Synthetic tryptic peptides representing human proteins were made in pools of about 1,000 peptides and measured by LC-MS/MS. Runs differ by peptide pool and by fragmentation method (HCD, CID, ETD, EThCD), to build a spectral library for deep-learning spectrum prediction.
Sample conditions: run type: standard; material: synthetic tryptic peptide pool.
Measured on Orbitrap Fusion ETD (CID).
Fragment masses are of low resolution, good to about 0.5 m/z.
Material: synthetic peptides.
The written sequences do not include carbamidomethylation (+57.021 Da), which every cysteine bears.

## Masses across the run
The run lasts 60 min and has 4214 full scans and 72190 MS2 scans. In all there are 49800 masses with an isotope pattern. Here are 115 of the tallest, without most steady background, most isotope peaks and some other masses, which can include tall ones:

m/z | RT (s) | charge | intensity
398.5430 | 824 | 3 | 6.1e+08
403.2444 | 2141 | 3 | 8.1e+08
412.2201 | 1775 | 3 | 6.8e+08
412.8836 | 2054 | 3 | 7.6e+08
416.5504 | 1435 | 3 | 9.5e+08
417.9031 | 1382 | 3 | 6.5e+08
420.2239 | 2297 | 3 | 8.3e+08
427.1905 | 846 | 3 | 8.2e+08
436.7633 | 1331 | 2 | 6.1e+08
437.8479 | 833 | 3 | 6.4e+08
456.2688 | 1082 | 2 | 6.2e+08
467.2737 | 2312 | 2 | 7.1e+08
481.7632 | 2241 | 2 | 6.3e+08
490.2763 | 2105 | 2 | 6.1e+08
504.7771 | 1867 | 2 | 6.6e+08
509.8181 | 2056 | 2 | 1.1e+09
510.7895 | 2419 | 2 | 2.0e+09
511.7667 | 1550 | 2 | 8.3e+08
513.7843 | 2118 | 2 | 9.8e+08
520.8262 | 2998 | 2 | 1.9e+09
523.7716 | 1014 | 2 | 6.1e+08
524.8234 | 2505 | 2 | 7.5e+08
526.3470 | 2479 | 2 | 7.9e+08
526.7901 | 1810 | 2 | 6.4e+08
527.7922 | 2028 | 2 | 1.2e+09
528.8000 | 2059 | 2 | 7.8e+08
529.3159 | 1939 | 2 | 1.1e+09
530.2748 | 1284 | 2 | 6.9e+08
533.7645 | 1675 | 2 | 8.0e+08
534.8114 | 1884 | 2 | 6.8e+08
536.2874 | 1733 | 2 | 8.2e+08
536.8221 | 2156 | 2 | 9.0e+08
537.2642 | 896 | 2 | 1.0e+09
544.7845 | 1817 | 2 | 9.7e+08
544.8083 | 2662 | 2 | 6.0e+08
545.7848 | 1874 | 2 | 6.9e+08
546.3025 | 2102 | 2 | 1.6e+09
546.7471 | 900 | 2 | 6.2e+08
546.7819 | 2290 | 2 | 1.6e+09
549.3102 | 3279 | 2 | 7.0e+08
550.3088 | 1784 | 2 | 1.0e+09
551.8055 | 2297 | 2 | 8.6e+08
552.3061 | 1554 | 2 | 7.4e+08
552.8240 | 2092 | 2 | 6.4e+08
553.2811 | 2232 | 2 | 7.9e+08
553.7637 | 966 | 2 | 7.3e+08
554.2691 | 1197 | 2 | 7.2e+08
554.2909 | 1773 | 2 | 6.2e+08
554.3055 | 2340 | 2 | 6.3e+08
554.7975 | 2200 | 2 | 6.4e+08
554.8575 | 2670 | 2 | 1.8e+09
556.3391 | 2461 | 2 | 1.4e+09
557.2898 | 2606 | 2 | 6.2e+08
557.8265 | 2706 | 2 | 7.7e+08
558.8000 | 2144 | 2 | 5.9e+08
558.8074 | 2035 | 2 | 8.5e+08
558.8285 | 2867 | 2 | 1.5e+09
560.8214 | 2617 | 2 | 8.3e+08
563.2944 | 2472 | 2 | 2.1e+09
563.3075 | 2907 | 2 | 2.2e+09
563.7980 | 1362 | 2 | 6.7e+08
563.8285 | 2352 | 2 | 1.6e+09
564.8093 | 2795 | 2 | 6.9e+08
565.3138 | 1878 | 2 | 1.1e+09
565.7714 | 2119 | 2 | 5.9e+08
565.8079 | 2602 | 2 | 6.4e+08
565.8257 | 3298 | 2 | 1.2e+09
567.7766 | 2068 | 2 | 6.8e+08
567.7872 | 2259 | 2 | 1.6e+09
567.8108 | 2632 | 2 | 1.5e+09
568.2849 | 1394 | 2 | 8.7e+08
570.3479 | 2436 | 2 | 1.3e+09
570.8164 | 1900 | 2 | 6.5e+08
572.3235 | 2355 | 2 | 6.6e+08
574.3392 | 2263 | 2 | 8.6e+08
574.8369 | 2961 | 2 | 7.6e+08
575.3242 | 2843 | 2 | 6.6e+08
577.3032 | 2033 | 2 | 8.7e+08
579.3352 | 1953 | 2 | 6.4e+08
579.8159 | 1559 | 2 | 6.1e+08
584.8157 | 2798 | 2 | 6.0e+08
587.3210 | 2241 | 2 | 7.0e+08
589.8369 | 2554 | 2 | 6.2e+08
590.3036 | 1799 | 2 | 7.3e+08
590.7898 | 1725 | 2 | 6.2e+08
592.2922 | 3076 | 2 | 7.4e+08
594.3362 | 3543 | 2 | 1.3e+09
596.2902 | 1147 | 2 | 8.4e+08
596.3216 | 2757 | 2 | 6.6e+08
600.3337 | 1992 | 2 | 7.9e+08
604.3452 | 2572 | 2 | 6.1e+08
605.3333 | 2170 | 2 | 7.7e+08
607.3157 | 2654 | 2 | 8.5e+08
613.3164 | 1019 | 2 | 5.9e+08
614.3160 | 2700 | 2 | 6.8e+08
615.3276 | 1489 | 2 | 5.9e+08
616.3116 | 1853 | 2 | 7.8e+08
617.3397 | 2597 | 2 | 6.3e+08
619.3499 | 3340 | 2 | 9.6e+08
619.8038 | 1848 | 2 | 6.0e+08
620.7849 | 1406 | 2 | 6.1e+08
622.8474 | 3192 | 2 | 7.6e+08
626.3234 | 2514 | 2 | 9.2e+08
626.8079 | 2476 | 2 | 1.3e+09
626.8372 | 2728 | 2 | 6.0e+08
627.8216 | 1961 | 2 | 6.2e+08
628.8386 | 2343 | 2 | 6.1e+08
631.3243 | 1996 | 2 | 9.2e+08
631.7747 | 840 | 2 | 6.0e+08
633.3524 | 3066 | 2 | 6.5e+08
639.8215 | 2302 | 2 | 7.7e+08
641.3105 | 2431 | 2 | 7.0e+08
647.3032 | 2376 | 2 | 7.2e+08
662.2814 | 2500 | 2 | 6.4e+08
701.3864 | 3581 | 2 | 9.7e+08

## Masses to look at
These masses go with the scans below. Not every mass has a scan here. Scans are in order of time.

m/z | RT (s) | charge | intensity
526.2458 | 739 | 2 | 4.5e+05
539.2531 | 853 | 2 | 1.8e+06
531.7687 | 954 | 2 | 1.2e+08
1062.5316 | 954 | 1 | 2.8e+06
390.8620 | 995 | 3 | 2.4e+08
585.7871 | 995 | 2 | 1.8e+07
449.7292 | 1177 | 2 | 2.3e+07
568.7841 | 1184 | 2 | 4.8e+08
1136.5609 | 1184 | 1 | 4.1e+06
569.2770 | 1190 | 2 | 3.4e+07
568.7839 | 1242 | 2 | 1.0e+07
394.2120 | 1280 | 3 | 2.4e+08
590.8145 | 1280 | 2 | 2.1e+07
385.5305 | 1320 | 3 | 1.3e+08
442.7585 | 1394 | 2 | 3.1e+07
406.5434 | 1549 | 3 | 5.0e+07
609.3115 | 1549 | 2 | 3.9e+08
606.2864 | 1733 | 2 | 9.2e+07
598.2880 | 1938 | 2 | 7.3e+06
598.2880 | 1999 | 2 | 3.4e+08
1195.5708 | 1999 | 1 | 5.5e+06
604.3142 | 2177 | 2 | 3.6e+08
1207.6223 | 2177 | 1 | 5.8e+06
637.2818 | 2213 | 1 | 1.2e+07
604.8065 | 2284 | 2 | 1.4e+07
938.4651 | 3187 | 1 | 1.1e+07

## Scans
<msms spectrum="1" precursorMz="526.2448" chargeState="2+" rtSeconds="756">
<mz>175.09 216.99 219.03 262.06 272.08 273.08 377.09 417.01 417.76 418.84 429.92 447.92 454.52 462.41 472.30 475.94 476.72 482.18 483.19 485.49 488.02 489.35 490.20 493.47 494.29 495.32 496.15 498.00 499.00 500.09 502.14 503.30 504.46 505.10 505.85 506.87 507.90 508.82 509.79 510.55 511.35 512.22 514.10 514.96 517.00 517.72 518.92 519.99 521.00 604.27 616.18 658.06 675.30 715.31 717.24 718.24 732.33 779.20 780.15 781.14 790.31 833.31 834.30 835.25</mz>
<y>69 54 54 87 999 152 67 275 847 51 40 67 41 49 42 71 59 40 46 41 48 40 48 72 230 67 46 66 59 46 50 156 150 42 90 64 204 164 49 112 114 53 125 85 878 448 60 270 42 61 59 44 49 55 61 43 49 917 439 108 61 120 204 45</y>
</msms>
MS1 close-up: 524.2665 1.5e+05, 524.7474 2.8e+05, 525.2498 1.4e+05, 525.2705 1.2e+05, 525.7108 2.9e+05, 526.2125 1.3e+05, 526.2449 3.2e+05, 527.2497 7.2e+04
Labelled peaks:
mz,ion
175.09,y1+
262.06,y2+
377.09,y3+
604.27,y5+
732.33,y6+
833.31,y7+
417.01,y7++
219.03,b2+
675.30,b6+
790.31,b7+
715.31,y6-NH3+
517.00,parent-H2O++
Top candidate: M[Oxidation]ATQQVDSR, very high, 99%

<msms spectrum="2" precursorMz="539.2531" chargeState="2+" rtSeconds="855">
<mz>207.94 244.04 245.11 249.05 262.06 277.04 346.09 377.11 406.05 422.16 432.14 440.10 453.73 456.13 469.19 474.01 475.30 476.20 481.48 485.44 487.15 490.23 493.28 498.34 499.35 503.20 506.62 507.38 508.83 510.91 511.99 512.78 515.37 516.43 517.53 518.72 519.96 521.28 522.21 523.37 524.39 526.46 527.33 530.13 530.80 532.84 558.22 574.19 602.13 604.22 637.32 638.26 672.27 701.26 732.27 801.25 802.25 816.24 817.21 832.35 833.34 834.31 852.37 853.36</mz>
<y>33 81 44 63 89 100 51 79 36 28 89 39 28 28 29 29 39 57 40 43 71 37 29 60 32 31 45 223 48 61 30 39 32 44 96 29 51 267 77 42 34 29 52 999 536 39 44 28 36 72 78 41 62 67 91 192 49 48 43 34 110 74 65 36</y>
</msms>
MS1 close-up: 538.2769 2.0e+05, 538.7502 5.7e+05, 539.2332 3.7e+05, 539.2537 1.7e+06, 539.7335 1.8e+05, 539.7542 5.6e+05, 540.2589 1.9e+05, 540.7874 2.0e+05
Compared with scan 1, the neutral mass is about 26.02 Da heavier. Shared peaks include that scan's y2+, y3+, y5+, y6+ and y7+. Shifted by that mass: scan 1's b6+ to 701.26.
Labelled peaks:
mz,ion
262.06,y2+
377.11,y3+
476.20,y4+
604.22,y5+
732.27,y6+
833.34,y7+
346.09,b3+
602.13,b5+
701.26,b6+
244.04,y2-H2O+
456.13,b4-H2O+
530.13,parent-H2O++
834.31,y7+ isotope
Top candidate: [Acetyl]-MATQQVDSR, very high, 99%

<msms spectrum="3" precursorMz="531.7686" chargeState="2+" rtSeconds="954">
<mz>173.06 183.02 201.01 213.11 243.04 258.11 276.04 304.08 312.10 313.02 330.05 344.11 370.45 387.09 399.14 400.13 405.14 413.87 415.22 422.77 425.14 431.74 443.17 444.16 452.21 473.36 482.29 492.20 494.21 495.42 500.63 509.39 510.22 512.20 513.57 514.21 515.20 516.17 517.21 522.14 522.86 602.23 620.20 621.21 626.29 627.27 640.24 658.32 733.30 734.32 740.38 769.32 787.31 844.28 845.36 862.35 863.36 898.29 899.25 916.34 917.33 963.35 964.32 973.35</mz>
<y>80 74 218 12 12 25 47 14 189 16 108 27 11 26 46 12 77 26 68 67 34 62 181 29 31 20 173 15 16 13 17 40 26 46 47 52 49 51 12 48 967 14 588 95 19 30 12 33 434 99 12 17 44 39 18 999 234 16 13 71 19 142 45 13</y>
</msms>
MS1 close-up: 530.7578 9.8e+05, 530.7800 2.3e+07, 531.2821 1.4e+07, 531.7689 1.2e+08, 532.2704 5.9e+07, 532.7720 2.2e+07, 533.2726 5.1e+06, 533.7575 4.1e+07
Labelled peaks:
mz,ion
276.04,y2+
405.14,y3+
620.20,y5+
733.30,y6+
862.35,y7+
431.74,y7++
963.35,y8+
482.29,y8++
201.01,b2+
330.05,b3+
443.17,b4+
658.32,b6+
787.31,b7+
916.34,b8+
387.09,y3-H2O+
516.17,y4-NH3+
844.28,y7-H2O+
183.02,b2-H2O+
312.10,b3-H2O+
425.14,b4-H2O+
512.20,b5-H2O+
173.06,a2+
415.22,a4+
522.86,parent-H2O++
444.16,b4+ isotope
517.21,y4-NH3+ isotope
621.21,y5+ isotope
734.32,y6+ isotope
863.36,y7+ isotope
917.33,b8+ isotope
964.32,y8+ isotope
Top candidate: VTELSQEEK, very high, 99%

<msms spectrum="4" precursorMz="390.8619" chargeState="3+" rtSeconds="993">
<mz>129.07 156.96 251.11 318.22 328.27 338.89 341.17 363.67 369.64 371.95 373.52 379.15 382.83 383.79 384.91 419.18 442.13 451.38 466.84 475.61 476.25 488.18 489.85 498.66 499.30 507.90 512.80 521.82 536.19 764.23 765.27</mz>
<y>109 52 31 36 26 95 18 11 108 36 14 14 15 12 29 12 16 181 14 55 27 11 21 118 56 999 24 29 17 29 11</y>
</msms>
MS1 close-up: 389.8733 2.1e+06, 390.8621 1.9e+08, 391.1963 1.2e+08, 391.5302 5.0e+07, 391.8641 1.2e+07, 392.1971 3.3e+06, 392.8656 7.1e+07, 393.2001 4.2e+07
Labelled peaks:
mz,ion
318.22,y5++
764.23,y6+
451.38,y7++
507.90,y8++
338.89,y8+++
371.95,y9+++
156.96,b2+
536.19,b5+
512.80,b9++
498.66,y8-H2O++
129.07,a2+ or y1-H2O+
384.91,parent-H2O+++
765.27,y6+ isotope
Top candidate: GVIHEFM[Oxidation]GHK, very high, 99%

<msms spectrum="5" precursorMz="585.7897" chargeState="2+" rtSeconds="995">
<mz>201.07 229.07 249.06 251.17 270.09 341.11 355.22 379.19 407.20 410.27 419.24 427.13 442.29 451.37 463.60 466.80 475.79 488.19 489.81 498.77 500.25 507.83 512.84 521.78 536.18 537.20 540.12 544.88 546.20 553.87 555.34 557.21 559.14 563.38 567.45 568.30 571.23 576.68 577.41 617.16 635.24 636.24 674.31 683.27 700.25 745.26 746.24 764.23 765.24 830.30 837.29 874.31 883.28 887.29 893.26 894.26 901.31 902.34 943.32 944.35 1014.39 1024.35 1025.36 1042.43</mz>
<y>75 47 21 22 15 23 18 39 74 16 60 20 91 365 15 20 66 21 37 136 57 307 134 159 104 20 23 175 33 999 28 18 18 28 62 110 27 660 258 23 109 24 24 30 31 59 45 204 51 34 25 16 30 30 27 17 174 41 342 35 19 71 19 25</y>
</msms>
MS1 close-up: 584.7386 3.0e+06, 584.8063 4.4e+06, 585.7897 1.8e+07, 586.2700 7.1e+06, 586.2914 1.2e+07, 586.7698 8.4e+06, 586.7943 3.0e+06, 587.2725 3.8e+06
The same neutral mass as scan 4, at another charge and at about the same time. Shared peaks include scan 4's b5+, b9++, y6+, y7++ and y8++.
Labelled peaks:
mz,ion
341.11,y3+
488.19,y4+
635.24,y5+
764.23,y6+
901.31,y7+
451.37,y7++
507.83,y8++
270.09,b3+
407.20,b4+
536.18,b5+
683.27,b6+
830.30,b7+
887.29,b8+
1024.35,b9+
512.84,b9++
617.16,y5-H2O+
883.28,y7-H2O+
442.29,y7-H2O++
498.77,y8-H2O++
379.19,a4+
576.68,parent-H2O++
537.20,b5+ isotope
636.24,y5+ isotope
765.24,y6+ isotope
902.34,y7+ isotope
1025.36,b9+ isotope
Top candidate: GVIHEFM[Oxidation]GHK, very high, 99%

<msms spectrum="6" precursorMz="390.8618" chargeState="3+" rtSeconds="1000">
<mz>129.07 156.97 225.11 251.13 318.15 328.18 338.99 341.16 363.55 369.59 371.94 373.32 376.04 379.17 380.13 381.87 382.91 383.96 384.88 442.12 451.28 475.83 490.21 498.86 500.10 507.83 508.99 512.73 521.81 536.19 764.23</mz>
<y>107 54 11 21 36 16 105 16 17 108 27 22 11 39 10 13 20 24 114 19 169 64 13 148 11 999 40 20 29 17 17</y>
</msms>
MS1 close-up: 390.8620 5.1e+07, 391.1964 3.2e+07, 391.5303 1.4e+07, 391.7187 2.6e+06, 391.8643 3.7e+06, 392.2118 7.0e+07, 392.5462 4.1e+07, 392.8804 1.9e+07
Same precursor as scan 4 and at about the same time. Shared peaks include scan 4's b2+, b5+, y5++, y6+, y7++, y8++, y8+++ and y9+++.
Labelled peaks:
mz,ion
318.15,y5++
764.23,y6+
382.91,y6++
451.28,y7++
507.83,y8++
338.99,y8+++
371.94,y9+++
156.97,b2+
536.19,b5+
498.86,y8-H2O++
379.17,a4+
129.07,a2+ or y1-H2O+
384.88,parent-H2O+++
Top candidate: GVIHEFM[Oxidation]GHK, very high, 99%

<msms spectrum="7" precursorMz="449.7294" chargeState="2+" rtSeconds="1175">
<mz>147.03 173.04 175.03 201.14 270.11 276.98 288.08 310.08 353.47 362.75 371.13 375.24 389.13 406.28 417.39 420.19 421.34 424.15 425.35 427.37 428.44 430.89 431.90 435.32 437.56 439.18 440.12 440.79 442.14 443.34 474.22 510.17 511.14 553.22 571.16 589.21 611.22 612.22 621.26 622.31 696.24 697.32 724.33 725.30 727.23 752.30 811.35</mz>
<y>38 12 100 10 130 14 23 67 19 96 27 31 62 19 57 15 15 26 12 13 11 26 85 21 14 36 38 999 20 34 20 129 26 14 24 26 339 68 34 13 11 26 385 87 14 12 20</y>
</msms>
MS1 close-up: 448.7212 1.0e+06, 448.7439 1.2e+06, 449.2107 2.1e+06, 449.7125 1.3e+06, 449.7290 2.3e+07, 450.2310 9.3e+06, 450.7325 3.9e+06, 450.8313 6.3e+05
Labelled peaks:
mz,ion
310.08,y2+
439.18,y3+
510.17,y4+
611.22,y5+
724.33,y6+
362.75,y6++
811.35,y7+
175.03,b2+
288.08,b3+
389.13,b4+
589.21,b6+
752.30,b7+
270.11,b3-H2O+
371.13,b4-H2O+
571.16,b6-H2O+
440.79,parent-H2O++
511.14,y4+ isotope
612.22,y5+ isotope
725.30,y6+ isotope
Top candidate: SSLTAEYK, very high, 99%

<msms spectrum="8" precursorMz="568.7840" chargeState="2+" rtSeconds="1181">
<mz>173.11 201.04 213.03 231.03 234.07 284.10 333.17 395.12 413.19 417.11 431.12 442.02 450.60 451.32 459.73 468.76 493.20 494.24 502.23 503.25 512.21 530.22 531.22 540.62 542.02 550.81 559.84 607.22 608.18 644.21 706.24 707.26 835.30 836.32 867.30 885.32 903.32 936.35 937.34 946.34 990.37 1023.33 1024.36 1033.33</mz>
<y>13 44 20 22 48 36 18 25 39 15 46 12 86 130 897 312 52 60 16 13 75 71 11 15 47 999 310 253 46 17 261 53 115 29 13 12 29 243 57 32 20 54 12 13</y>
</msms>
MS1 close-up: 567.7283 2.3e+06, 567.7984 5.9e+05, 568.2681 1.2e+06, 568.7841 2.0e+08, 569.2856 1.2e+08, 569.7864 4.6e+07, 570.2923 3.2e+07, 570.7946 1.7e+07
Labelled peaks:
mz,ion
234.07,y2+
333.17,y3+
493.20,y4+
607.22,y5+
706.24,y6+
835.30,y7+
936.35,y8+
468.76,y8++
1023.33,y9+
201.04,b2+
431.12,b4+
530.22,b5+
644.21,b6+
903.32,b8+
990.37,b9+
459.73,y8-H2O++
284.10,b3-H2O+
413.19,b4-H2O+
885.32,b8-H2O+
559.84,parent-H2O++
531.22,b5+ isotope
608.18,y5+ isotope
707.26,y6+ isotope
836.32,y7+ isotope
937.34,y8+ isotope
1024.36,y9+ isotope
Top candidate: LSTEVNCVSK, very high, 99%

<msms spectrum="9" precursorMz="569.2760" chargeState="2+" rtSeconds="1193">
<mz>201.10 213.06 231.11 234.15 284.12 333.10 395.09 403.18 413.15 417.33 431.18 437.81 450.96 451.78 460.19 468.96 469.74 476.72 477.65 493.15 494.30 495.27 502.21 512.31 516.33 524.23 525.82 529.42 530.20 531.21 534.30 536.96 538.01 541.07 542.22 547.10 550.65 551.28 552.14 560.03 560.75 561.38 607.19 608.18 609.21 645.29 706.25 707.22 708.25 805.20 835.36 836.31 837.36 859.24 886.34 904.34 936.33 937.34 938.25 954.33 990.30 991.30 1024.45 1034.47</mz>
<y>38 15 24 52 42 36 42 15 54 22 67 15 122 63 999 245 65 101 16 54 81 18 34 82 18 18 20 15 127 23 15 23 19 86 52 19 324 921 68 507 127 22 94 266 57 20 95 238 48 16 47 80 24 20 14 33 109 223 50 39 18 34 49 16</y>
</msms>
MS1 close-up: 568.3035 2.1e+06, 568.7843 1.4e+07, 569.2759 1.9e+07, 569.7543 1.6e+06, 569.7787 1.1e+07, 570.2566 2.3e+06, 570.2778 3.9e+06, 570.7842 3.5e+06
Against scan 8, this peptide measures about 0.98 Da heavier. Recurring here: that scan's b2+, b4+, b5+, y2+, y3+ and y4+.
Labelled peaks:
mz,ion
234.15,y2+
333.10,y3+
493.15,y4+
608.18,y5+
707.22,y6+
836.31,y7+
937.34,y8+
1024.45,y9+
201.10,b2+
431.18,b4+
530.20,b5+
904.34,b8+
991.30,b9+
460.19,y8-H2O++
284.12,b3-H2O+
413.15,b4-H2O+
886.34,b8-H2O+
502.21,a5+
560.03,parent-H2O++
531.21,b5+ isotope
609.21,y5+ isotope
708.25,y6+ isotope
837.36,y7+ isotope
938.25,y8+ isotope
Top candidate: LSTEVN[Deamidated]CVSK, very high, 98%

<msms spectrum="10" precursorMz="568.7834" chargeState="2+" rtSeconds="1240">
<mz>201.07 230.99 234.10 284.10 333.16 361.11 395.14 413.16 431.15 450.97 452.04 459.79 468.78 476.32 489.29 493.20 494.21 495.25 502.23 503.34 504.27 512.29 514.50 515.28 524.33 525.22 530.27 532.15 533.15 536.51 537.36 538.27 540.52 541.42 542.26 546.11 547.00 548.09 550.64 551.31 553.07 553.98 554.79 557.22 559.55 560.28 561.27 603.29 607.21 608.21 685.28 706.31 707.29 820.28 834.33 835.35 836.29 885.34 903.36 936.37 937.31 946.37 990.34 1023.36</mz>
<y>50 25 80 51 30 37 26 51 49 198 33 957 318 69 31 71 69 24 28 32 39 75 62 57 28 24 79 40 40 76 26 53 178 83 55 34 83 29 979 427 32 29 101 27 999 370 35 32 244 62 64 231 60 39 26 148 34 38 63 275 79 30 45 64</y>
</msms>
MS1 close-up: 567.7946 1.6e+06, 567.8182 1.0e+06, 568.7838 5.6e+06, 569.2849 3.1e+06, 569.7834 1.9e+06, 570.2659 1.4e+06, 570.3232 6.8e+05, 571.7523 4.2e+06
The same precursor as scan 8. Recurring here: that scan's y3+, y4+, y5+, y6+, y7+, y8+, y8++ and y9+.
Labelled peaks:
mz,ion
234.10,y2+
333.16,y3+
493.20,y4+
607.21,y5+
706.31,y6+
835.35,y7+
936.37,y8+
468.78,y8++
1023.36,y9+
201.07,b2+
431.15,b4+
530.27,b5+
903.36,b8+
990.34,b9+
459.79,y8-H2O++
284.10,b3-H2O+
413.16,b4-H2O+
885.34,b8-H2O+
502.23,a5+
559.55,parent-H2O++
608.21,y5+ isotope
707.29,y6+ isotope
836.29,y7+ isotope
937.31,y8+ isotope
Top candidate: LSTEVNCVSK, very high, 99%

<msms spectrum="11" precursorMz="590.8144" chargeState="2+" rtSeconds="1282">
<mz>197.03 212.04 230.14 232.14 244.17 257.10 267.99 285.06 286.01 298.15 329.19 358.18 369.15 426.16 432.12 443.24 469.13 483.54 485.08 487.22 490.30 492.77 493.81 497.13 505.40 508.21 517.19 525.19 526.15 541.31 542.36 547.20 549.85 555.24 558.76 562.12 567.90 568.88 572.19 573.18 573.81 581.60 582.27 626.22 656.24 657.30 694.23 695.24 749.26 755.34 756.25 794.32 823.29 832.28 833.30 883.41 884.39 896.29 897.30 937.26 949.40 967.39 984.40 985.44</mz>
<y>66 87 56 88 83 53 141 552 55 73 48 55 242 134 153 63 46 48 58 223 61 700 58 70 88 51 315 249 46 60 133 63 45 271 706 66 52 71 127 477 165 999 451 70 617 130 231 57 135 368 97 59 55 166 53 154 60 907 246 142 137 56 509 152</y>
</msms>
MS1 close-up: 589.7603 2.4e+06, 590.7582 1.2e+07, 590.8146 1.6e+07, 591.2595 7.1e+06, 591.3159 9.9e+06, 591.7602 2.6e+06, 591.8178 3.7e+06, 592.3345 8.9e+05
Labelled peaks:
mz,ion
232.14,y2+
369.15,y3+
555.24,y4+
656.24,y5+
755.34,y6+
883.41,y7+
984.40,y8+
492.77,y8++
542.36,y9++
197.03,b2+
298.15,b3+
426.16,b4+
525.19,b5+
626.22,b6+
949.40,b8+
967.39,y8-NH3+
508.21,b5-NH3+
794.32,b7-H2O+
581.60,parent-H2O++
526.15,b5+ isotope
657.30,y5+ isotope
756.25,y6+ isotope
884.39,y7+ isotope
985.44,y8+ isotope
Top candidate: PVTQVTWHGR, very high, 99%

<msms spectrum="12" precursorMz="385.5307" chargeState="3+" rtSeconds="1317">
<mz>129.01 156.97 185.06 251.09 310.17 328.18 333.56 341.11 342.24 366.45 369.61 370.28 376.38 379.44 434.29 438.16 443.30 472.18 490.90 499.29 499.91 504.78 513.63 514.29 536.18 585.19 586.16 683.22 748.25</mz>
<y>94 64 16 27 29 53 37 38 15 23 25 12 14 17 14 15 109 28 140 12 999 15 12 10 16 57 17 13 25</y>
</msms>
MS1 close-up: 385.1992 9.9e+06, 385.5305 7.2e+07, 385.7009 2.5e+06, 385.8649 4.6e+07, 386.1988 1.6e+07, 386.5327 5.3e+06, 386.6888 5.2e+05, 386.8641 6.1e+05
Compared with scan 6, this peptide measures about 15.99 Da lighter. Recurring here: scan 6's b2+ and b5+. Moved by the same mass, divided by the ion's charge: scan 6's y5++ to 310.17, y6+ to 748.25, y7++ to 443.30, y8++ to 499.91.
Labelled peaks:
mz,ion
341.11,y3+
472.18,y4+
310.17,y5++
748.25,y6+
443.30,y7++
499.91,y8++
156.97,b2+
536.18,b5+
683.22,b6+
490.90,y8-H2O++
129.01,a2+ or y1-H2O+
Top candidate: GVIHEFMGHK, very high, 99%

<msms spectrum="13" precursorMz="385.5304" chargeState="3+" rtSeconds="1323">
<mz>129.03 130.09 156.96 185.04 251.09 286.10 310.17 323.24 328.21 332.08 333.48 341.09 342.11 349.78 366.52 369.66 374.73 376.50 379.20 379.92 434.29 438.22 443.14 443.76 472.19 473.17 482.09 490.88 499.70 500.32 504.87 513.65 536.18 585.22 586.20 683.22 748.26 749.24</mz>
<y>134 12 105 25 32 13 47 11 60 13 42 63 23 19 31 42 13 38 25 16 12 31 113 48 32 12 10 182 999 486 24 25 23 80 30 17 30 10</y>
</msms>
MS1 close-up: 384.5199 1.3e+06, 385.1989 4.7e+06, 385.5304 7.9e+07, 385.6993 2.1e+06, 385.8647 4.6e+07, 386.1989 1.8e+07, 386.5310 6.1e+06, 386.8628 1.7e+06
Same precursor as scan 12 and at about the same time. Recurring here: scan 12's b2+, b5+, y3+, y4+, y5++, y6+, y7++ and y8++.
Labelled peaks:
mz,ion
341.09,y3+
472.19,y4+
310.17,y5++
748.26,y6+
443.14,y7++
499.70,y8++
156.96,b2+
536.18,b5+
504.87,b9++
490.88,y8-H2O++
129.03,a2+ or y1-H2O+
473.17,y4+ isotope
749.24,y6+ isotope
Top candidate: GVIHEFMGHK, very high, 99%

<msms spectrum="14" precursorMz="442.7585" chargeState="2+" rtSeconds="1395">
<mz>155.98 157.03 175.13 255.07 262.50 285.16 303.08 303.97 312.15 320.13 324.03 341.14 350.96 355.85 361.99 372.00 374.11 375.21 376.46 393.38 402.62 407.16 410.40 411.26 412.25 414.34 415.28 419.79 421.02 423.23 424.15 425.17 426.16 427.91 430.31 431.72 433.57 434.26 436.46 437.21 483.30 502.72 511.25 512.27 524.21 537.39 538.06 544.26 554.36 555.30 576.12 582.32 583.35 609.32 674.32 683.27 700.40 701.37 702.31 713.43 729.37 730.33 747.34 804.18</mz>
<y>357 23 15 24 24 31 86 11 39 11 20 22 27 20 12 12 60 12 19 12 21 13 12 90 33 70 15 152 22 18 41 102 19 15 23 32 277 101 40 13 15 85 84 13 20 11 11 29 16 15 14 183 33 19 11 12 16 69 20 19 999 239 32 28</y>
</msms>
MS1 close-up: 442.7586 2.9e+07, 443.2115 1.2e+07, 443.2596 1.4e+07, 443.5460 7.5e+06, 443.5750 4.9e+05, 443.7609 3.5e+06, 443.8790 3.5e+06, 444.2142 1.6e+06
Labelled peaks:
mz,ion
155.98,y1+
303.08,y2+
374.11,y3+
544.26,y5+
341.14,b3+
412.25,b4+
511.25,b5+
582.32,b6+
729.37,b7+
285.16,y2-H2O+
701.37,a7+
433.57,parent-H2O++
375.21,y3+ isotope
512.27,b5+ isotope
583.35,b6+ isotope
730.33,b7+ isotope
Top candidate: ALRAVAFH, very high, 99%

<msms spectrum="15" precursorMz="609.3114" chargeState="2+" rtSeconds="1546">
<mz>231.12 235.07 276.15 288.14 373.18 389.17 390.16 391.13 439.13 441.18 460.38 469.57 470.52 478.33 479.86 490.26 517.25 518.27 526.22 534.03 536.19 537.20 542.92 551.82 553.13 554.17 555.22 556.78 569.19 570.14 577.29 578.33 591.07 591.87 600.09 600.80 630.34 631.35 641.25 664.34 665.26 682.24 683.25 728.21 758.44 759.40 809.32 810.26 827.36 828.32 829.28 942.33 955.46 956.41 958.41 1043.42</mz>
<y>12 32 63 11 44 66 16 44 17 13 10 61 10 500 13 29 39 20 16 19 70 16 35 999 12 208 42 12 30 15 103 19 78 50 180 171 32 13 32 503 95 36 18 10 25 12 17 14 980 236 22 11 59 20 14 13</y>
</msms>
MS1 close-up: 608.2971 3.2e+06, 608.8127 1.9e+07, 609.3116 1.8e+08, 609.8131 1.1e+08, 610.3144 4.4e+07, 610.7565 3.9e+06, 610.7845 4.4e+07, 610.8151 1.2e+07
Labelled peaks:
mz,ion
276.15,y2+
389.17,y3+
490.26,y4+
577.29,y5+
664.34,y6+
827.36,y7+
955.46,y8+
478.33,y8++
551.82,y9++
391.13,b3+
554.17,b4+
641.25,b5+
829.28,b7+
373.18,b3-H2O+
536.19,b4-H2O+
235.07,a2+
600.09,parent-H2O++
390.16,y3+ isotope
555.22,b4+ isotope
578.33,y5+ isotope
665.26,y6+ isotope
828.32,y7+ isotope
956.41,y8+ isotope
Top candidate: DFKYSSTLTR, very high, 99%

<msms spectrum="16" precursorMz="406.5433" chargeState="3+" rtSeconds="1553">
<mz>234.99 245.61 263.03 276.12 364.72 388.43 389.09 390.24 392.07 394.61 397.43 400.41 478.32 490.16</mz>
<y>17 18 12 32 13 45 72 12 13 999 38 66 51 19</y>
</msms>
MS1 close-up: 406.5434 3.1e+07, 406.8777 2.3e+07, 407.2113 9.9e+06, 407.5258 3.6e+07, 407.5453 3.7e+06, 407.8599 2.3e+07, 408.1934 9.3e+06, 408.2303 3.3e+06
Same neutral mass as scan 15, at another charge and at about the same time. Shared peaks include scan 15's y2+, y3+ and y8++.
Labelled peaks:
mz,ion
276.12,y2+
389.09,y3+
478.32,y8++
390.24,y3+ isotope
Top candidate: DFKYSSTLTR, high, 90%

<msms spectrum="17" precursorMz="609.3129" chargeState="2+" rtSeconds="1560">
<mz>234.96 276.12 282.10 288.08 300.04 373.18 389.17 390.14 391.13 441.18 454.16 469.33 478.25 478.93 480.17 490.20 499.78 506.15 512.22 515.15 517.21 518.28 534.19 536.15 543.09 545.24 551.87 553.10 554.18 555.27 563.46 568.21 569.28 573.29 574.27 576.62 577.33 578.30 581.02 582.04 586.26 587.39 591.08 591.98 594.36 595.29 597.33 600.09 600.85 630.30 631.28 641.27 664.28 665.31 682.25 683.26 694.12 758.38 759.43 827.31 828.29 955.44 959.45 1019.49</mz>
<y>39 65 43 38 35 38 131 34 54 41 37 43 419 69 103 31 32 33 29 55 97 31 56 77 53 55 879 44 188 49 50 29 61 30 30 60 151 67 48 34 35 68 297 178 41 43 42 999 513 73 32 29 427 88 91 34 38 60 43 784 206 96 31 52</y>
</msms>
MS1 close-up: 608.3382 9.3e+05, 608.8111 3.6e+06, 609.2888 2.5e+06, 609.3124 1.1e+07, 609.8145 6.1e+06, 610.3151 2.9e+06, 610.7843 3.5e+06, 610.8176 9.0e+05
Same precursor as scan 15 and at about the same time. Recurring here: that scan's y3+, y4+, y5+, y6+, y7+, y8+, y8++ and y9++.
Labelled peaks:
mz,ion
276.12,y2+
389.17,y3+
490.20,y4+
577.33,y5+
664.28,y6+
827.31,y7+
955.44,y8+
478.25,y8++
551.87,y9++
391.13,b3+
554.18,b4+
641.27,b5+
373.18,b3-H2O+
536.15,b4-H2O+
234.96,a2+
600.09,parent-H2O++
390.14,y3+ isotope
555.27,b4+ isotope
578.30,y5+ isotope
665.31,y6+ isotope
828.29,y7+ isotope
Top candidate: DFKYSSTLTR, very high, 99%

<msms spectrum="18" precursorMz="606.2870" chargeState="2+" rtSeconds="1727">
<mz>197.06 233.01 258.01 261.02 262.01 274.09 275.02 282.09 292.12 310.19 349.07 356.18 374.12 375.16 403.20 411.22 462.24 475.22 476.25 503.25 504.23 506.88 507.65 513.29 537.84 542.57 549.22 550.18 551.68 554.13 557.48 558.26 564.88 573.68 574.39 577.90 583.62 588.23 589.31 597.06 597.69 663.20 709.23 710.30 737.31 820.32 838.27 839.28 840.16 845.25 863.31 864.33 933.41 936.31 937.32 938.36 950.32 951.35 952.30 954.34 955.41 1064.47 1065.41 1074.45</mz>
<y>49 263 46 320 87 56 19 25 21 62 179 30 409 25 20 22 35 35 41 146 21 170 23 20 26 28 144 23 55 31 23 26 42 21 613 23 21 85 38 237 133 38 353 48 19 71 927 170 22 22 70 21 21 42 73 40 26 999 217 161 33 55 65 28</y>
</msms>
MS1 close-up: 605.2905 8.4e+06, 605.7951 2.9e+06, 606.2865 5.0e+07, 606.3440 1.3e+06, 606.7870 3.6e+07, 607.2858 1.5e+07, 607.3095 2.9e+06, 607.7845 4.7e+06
Labelled peaks:
mz,ion
262.01,y2+
349.07,y3+
462.24,y4+
549.22,y5+
709.23,y6+
838.27,y7+
951.35,y8+
1064.47,y9+
261.02,b2+
374.12,b3+
503.25,b4+
663.20,b5+
863.31,b7+
950.32,b8+
1065.41,b9+
820.32,y7-H2O+
356.18,b3-H2O+
845.25,b7-H2O+
233.01,a2+
475.22,a4+
597.06,parent-H2O++
375.16,b3+ isotope
504.23,b4+ isotope
550.18,y5+ isotope
710.30,y6+ isotope
839.28,y7+ isotope
864.33,b7+ isotope
952.30,y8+ isotope
Top candidate: M[Oxidation]LLECSLSDK, very high, 99%

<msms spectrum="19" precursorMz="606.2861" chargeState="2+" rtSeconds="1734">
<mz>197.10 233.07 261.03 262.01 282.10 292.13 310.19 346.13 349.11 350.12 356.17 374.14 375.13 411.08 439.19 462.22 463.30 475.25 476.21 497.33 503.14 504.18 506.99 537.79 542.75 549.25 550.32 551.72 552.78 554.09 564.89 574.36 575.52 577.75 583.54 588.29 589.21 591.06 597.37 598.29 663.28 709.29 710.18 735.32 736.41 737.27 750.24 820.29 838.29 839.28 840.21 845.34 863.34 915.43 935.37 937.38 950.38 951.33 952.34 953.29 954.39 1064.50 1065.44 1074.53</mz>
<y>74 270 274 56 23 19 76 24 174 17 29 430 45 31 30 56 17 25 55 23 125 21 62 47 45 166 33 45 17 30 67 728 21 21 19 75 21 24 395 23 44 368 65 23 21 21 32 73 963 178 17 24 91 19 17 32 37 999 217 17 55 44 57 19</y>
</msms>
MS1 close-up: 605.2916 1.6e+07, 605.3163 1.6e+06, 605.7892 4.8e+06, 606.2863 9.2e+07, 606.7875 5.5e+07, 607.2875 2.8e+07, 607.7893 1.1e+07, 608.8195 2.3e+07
The same precursor as scan 18 and at about the same time. Shared peaks include that scan's b9+, y3+, y4+, y5+, y6+, y7+, y8+ and y9+.
Labelled peaks:
mz,ion
349.11,y3+
462.22,y4+
549.25,y5+
709.29,y6+
838.29,y7+
951.33,y8+
476.21,y8++
1064.50,y9+
261.03,b2+
374.14,b3+
503.14,b4+
663.28,b5+
750.24,b6+
863.34,b7+
950.38,b8+
1065.44,b9+
820.29,y7-H2O+
356.17,b3-H2O+
845.34,b7-H2O+
233.07,a2+
346.13,a3+
475.25,a4+
597.37,parent-H2O++
350.12,y3+ isotope
375.13,b3+ isotope
463.30,y4+ isotope
504.18,b4+ isotope
550.32,y5+ isotope
710.18,y6+ isotope
839.28,y7+ isotope
952.34,y8+ isotope
Top candidate: M[Oxidation]LLECSLSDK, very high, 99%

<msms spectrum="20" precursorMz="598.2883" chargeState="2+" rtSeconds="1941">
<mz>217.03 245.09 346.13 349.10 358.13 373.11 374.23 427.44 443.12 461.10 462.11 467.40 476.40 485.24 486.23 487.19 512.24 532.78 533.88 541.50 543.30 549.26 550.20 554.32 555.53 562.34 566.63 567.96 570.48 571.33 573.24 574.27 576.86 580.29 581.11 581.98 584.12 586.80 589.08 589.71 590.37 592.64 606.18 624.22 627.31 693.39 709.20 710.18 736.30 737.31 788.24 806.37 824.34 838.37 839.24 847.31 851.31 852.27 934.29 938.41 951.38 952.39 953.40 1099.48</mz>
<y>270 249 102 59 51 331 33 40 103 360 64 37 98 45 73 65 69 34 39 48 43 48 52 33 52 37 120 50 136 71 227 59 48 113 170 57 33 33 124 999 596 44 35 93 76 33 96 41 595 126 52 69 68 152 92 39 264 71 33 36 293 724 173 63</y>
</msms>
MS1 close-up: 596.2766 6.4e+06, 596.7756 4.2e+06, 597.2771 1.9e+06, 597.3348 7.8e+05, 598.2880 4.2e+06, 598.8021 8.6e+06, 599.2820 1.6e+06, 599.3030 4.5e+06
Against scan 19, this peptide measures about 16.00 Da lighter. The peaks in common include that scan's y3+, y5+, y6+, y7+, y8+ and y8++. Shifted by that mass: that scan's b2+ to 245.09, b3+ to 358.13, b7+ to 847.31.
Labelled peaks:
mz,ion
349.10,y3+
549.26,y5+
709.20,y6+
838.37,y7+
951.38,y8+
476.40,y8++
532.78,y9++
245.09,b2+
358.13,b3+
847.31,b7+
346.13,y6-H2O++
217.03,a2+
589.71,parent-H2O++
710.18,y6+ isotope
839.24,y7+ isotope
Top candidate: MLLECSLSDK, very high, 99%

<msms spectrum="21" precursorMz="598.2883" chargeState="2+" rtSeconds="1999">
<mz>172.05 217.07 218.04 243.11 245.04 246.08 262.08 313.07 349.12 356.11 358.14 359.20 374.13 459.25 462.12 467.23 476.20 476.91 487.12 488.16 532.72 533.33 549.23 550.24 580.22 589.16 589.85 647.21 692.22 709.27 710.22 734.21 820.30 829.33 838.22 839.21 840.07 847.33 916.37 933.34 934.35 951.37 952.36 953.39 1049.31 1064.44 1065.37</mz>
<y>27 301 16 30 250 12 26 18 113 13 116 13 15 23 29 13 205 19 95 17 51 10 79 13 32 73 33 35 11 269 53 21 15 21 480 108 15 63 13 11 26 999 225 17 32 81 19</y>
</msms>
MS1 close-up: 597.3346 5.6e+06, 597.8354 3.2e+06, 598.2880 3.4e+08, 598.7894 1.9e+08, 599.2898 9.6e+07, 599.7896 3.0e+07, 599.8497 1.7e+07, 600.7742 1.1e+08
Same precursor as scan 20. Recurring here: scan 20's b7+, y3+, y5+, y6+, y7+, y8+, y8++ and y9++.
Labelled peaks:
mz,ion
262.08,y2+
349.12,y3+
462.12,y4+
549.23,y5+
709.27,y6+
838.22,y7+
951.37,y8+
476.20,y8++
1064.44,y9+
532.72,y9++
245.04,b2+
358.14,b3+
487.12,b4+
647.21,b5+
734.21,b6+
847.33,b7+
1049.31,b9+
820.30,y7-H2O+
829.33,b7-H2O+
916.37,b8-H2O+
217.07,a2+
459.25,a4+
589.16,parent-H2O++
359.20,b3+ isotope
488.16,b4+ isotope
550.24,y5+ isotope
710.22,y6+ isotope
839.21,y7+ isotope
952.36,y8+ isotope
1065.37,y9+ isotope
Top candidate: MLLECSLSDK, very high, 99%

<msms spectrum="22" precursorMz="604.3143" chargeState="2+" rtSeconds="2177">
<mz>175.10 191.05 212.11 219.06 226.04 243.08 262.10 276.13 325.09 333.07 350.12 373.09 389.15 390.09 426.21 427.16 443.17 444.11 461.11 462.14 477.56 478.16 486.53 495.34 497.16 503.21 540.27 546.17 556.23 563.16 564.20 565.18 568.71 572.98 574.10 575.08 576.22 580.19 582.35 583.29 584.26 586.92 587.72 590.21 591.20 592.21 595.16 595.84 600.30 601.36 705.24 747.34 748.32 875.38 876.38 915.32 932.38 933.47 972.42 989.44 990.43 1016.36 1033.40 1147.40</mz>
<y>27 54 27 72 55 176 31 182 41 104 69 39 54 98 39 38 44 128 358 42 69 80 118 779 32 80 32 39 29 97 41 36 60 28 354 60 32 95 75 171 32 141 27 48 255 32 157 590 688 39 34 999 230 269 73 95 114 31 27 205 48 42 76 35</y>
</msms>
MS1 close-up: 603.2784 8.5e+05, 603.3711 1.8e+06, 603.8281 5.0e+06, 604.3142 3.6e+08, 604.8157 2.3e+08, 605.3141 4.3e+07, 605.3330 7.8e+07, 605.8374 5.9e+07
Labelled peaks:
mz,ion
175.10,y1+
276.13,y2+
389.15,y3+
503.21,y4+
600.30,y5+
747.34,y6+
875.38,y7+
989.44,y8+
495.34,y8++
568.71,y9++
219.06,b2+
333.07,b3+
461.11,b4+
705.24,b6+
932.38,b8+
1033.40,b9+
582.35,y5-H2O+
583.29,y5-NH3+
972.42,y8-NH3+
443.17,b4-H2O+
444.11,b4-NH3+
590.21,b5-H2O+
591.20,b5-NH3+
915.32,b8-NH3+
1016.36,b9-NH3+
191.05,a2+
580.19,a5+
595.16,parent-H2O++
462.14,b4+ isotope
584.26,y5-NH3+ isotope
592.21,b5-NH3+ isotope
601.36,y5+ isotope
748.32,y6+ isotope
876.38,y7+ isotope
933.47,b8+ isotope
990.43,y8+ isotope
Top candidate: AFNQFPNLTR, very high, 99%

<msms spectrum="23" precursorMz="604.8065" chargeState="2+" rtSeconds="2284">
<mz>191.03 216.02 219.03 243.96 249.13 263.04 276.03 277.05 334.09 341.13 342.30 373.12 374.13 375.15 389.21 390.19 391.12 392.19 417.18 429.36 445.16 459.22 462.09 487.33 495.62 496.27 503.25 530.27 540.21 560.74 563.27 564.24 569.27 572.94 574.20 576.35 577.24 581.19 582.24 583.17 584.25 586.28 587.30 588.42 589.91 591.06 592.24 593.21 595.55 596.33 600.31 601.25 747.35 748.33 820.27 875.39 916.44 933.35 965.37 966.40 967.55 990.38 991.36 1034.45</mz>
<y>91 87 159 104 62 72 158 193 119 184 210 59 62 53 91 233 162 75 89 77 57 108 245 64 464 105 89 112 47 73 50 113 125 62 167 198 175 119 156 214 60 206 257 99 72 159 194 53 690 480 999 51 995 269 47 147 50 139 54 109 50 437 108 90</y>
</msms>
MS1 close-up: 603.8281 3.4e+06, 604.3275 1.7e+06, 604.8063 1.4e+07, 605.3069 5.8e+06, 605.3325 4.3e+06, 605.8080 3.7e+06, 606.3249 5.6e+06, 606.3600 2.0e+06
Compared with scan 22, this peptide measures about 0.98 Da heavier. Shared peaks include that scan's b2+, y2+, y3+, y4+, y5+, y6+, y7+ and y8++.
Labelled peaks:
mz,ion
276.03,y2+
389.21,y3+
503.25,y4+
600.31,y5+
747.35,y6+
374.13,y6++
875.39,y7+
990.38,y8+
495.62,y8++
569.27,y9++
219.03,b2+
334.09,b3+
462.09,b4+
820.27,b7+
933.35,b8+
1034.45,b9+
582.24,y5-H2O+
445.16,b4-NH3+
592.24,b5-NH3+
916.44,b8-NH3+
191.03,a2+
581.19,a5+
595.55,parent-H2O++
593.21,b5-NH3+ isotope
601.25,y5+ isotope
748.33,y6+ isotope
991.36,y8+ isotope
Top candidate: AFN[Deamidated]QFPNLTR, very high, 98%

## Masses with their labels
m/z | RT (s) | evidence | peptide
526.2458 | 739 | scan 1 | M[Oxidation]ATQQVDSR
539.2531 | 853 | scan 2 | [Acetyl]-MATQQVDSR
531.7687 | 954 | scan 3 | VTELSQEEK
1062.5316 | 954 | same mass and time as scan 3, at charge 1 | VTELSQEEK
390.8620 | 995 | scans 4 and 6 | GVIHEFM[Oxidation]GHK
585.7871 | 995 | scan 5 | GVIHEFM[Oxidation]GHK
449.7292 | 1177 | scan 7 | SSLTAEYK
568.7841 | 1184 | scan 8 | LSTEVNCVSK
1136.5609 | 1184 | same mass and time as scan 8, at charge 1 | LSTEVNCVSK
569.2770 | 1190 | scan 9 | LSTEVN[Deamidated]CVSK
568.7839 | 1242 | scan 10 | LSTEVNCVSK
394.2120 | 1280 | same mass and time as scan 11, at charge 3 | PVTQVTWHGR
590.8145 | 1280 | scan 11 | PVTQVTWHGR
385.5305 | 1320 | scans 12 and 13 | GVIHEFMGHK
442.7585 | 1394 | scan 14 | ALRAVAFH
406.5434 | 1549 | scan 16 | DFKYSSTLTR
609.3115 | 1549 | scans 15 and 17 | DFKYSSTLTR
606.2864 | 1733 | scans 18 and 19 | M[Oxidation]LLECSLSDK
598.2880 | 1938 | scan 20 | MLLECSLSDK
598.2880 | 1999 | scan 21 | MLLECSLSDK
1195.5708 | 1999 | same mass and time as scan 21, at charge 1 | MLLECSLSDK
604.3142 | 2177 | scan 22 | AFNQFPNLTR
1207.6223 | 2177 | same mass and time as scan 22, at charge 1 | AFNQFPNLTR
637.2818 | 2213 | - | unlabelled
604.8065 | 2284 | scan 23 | AFN[Deamidated]QFPNLTR
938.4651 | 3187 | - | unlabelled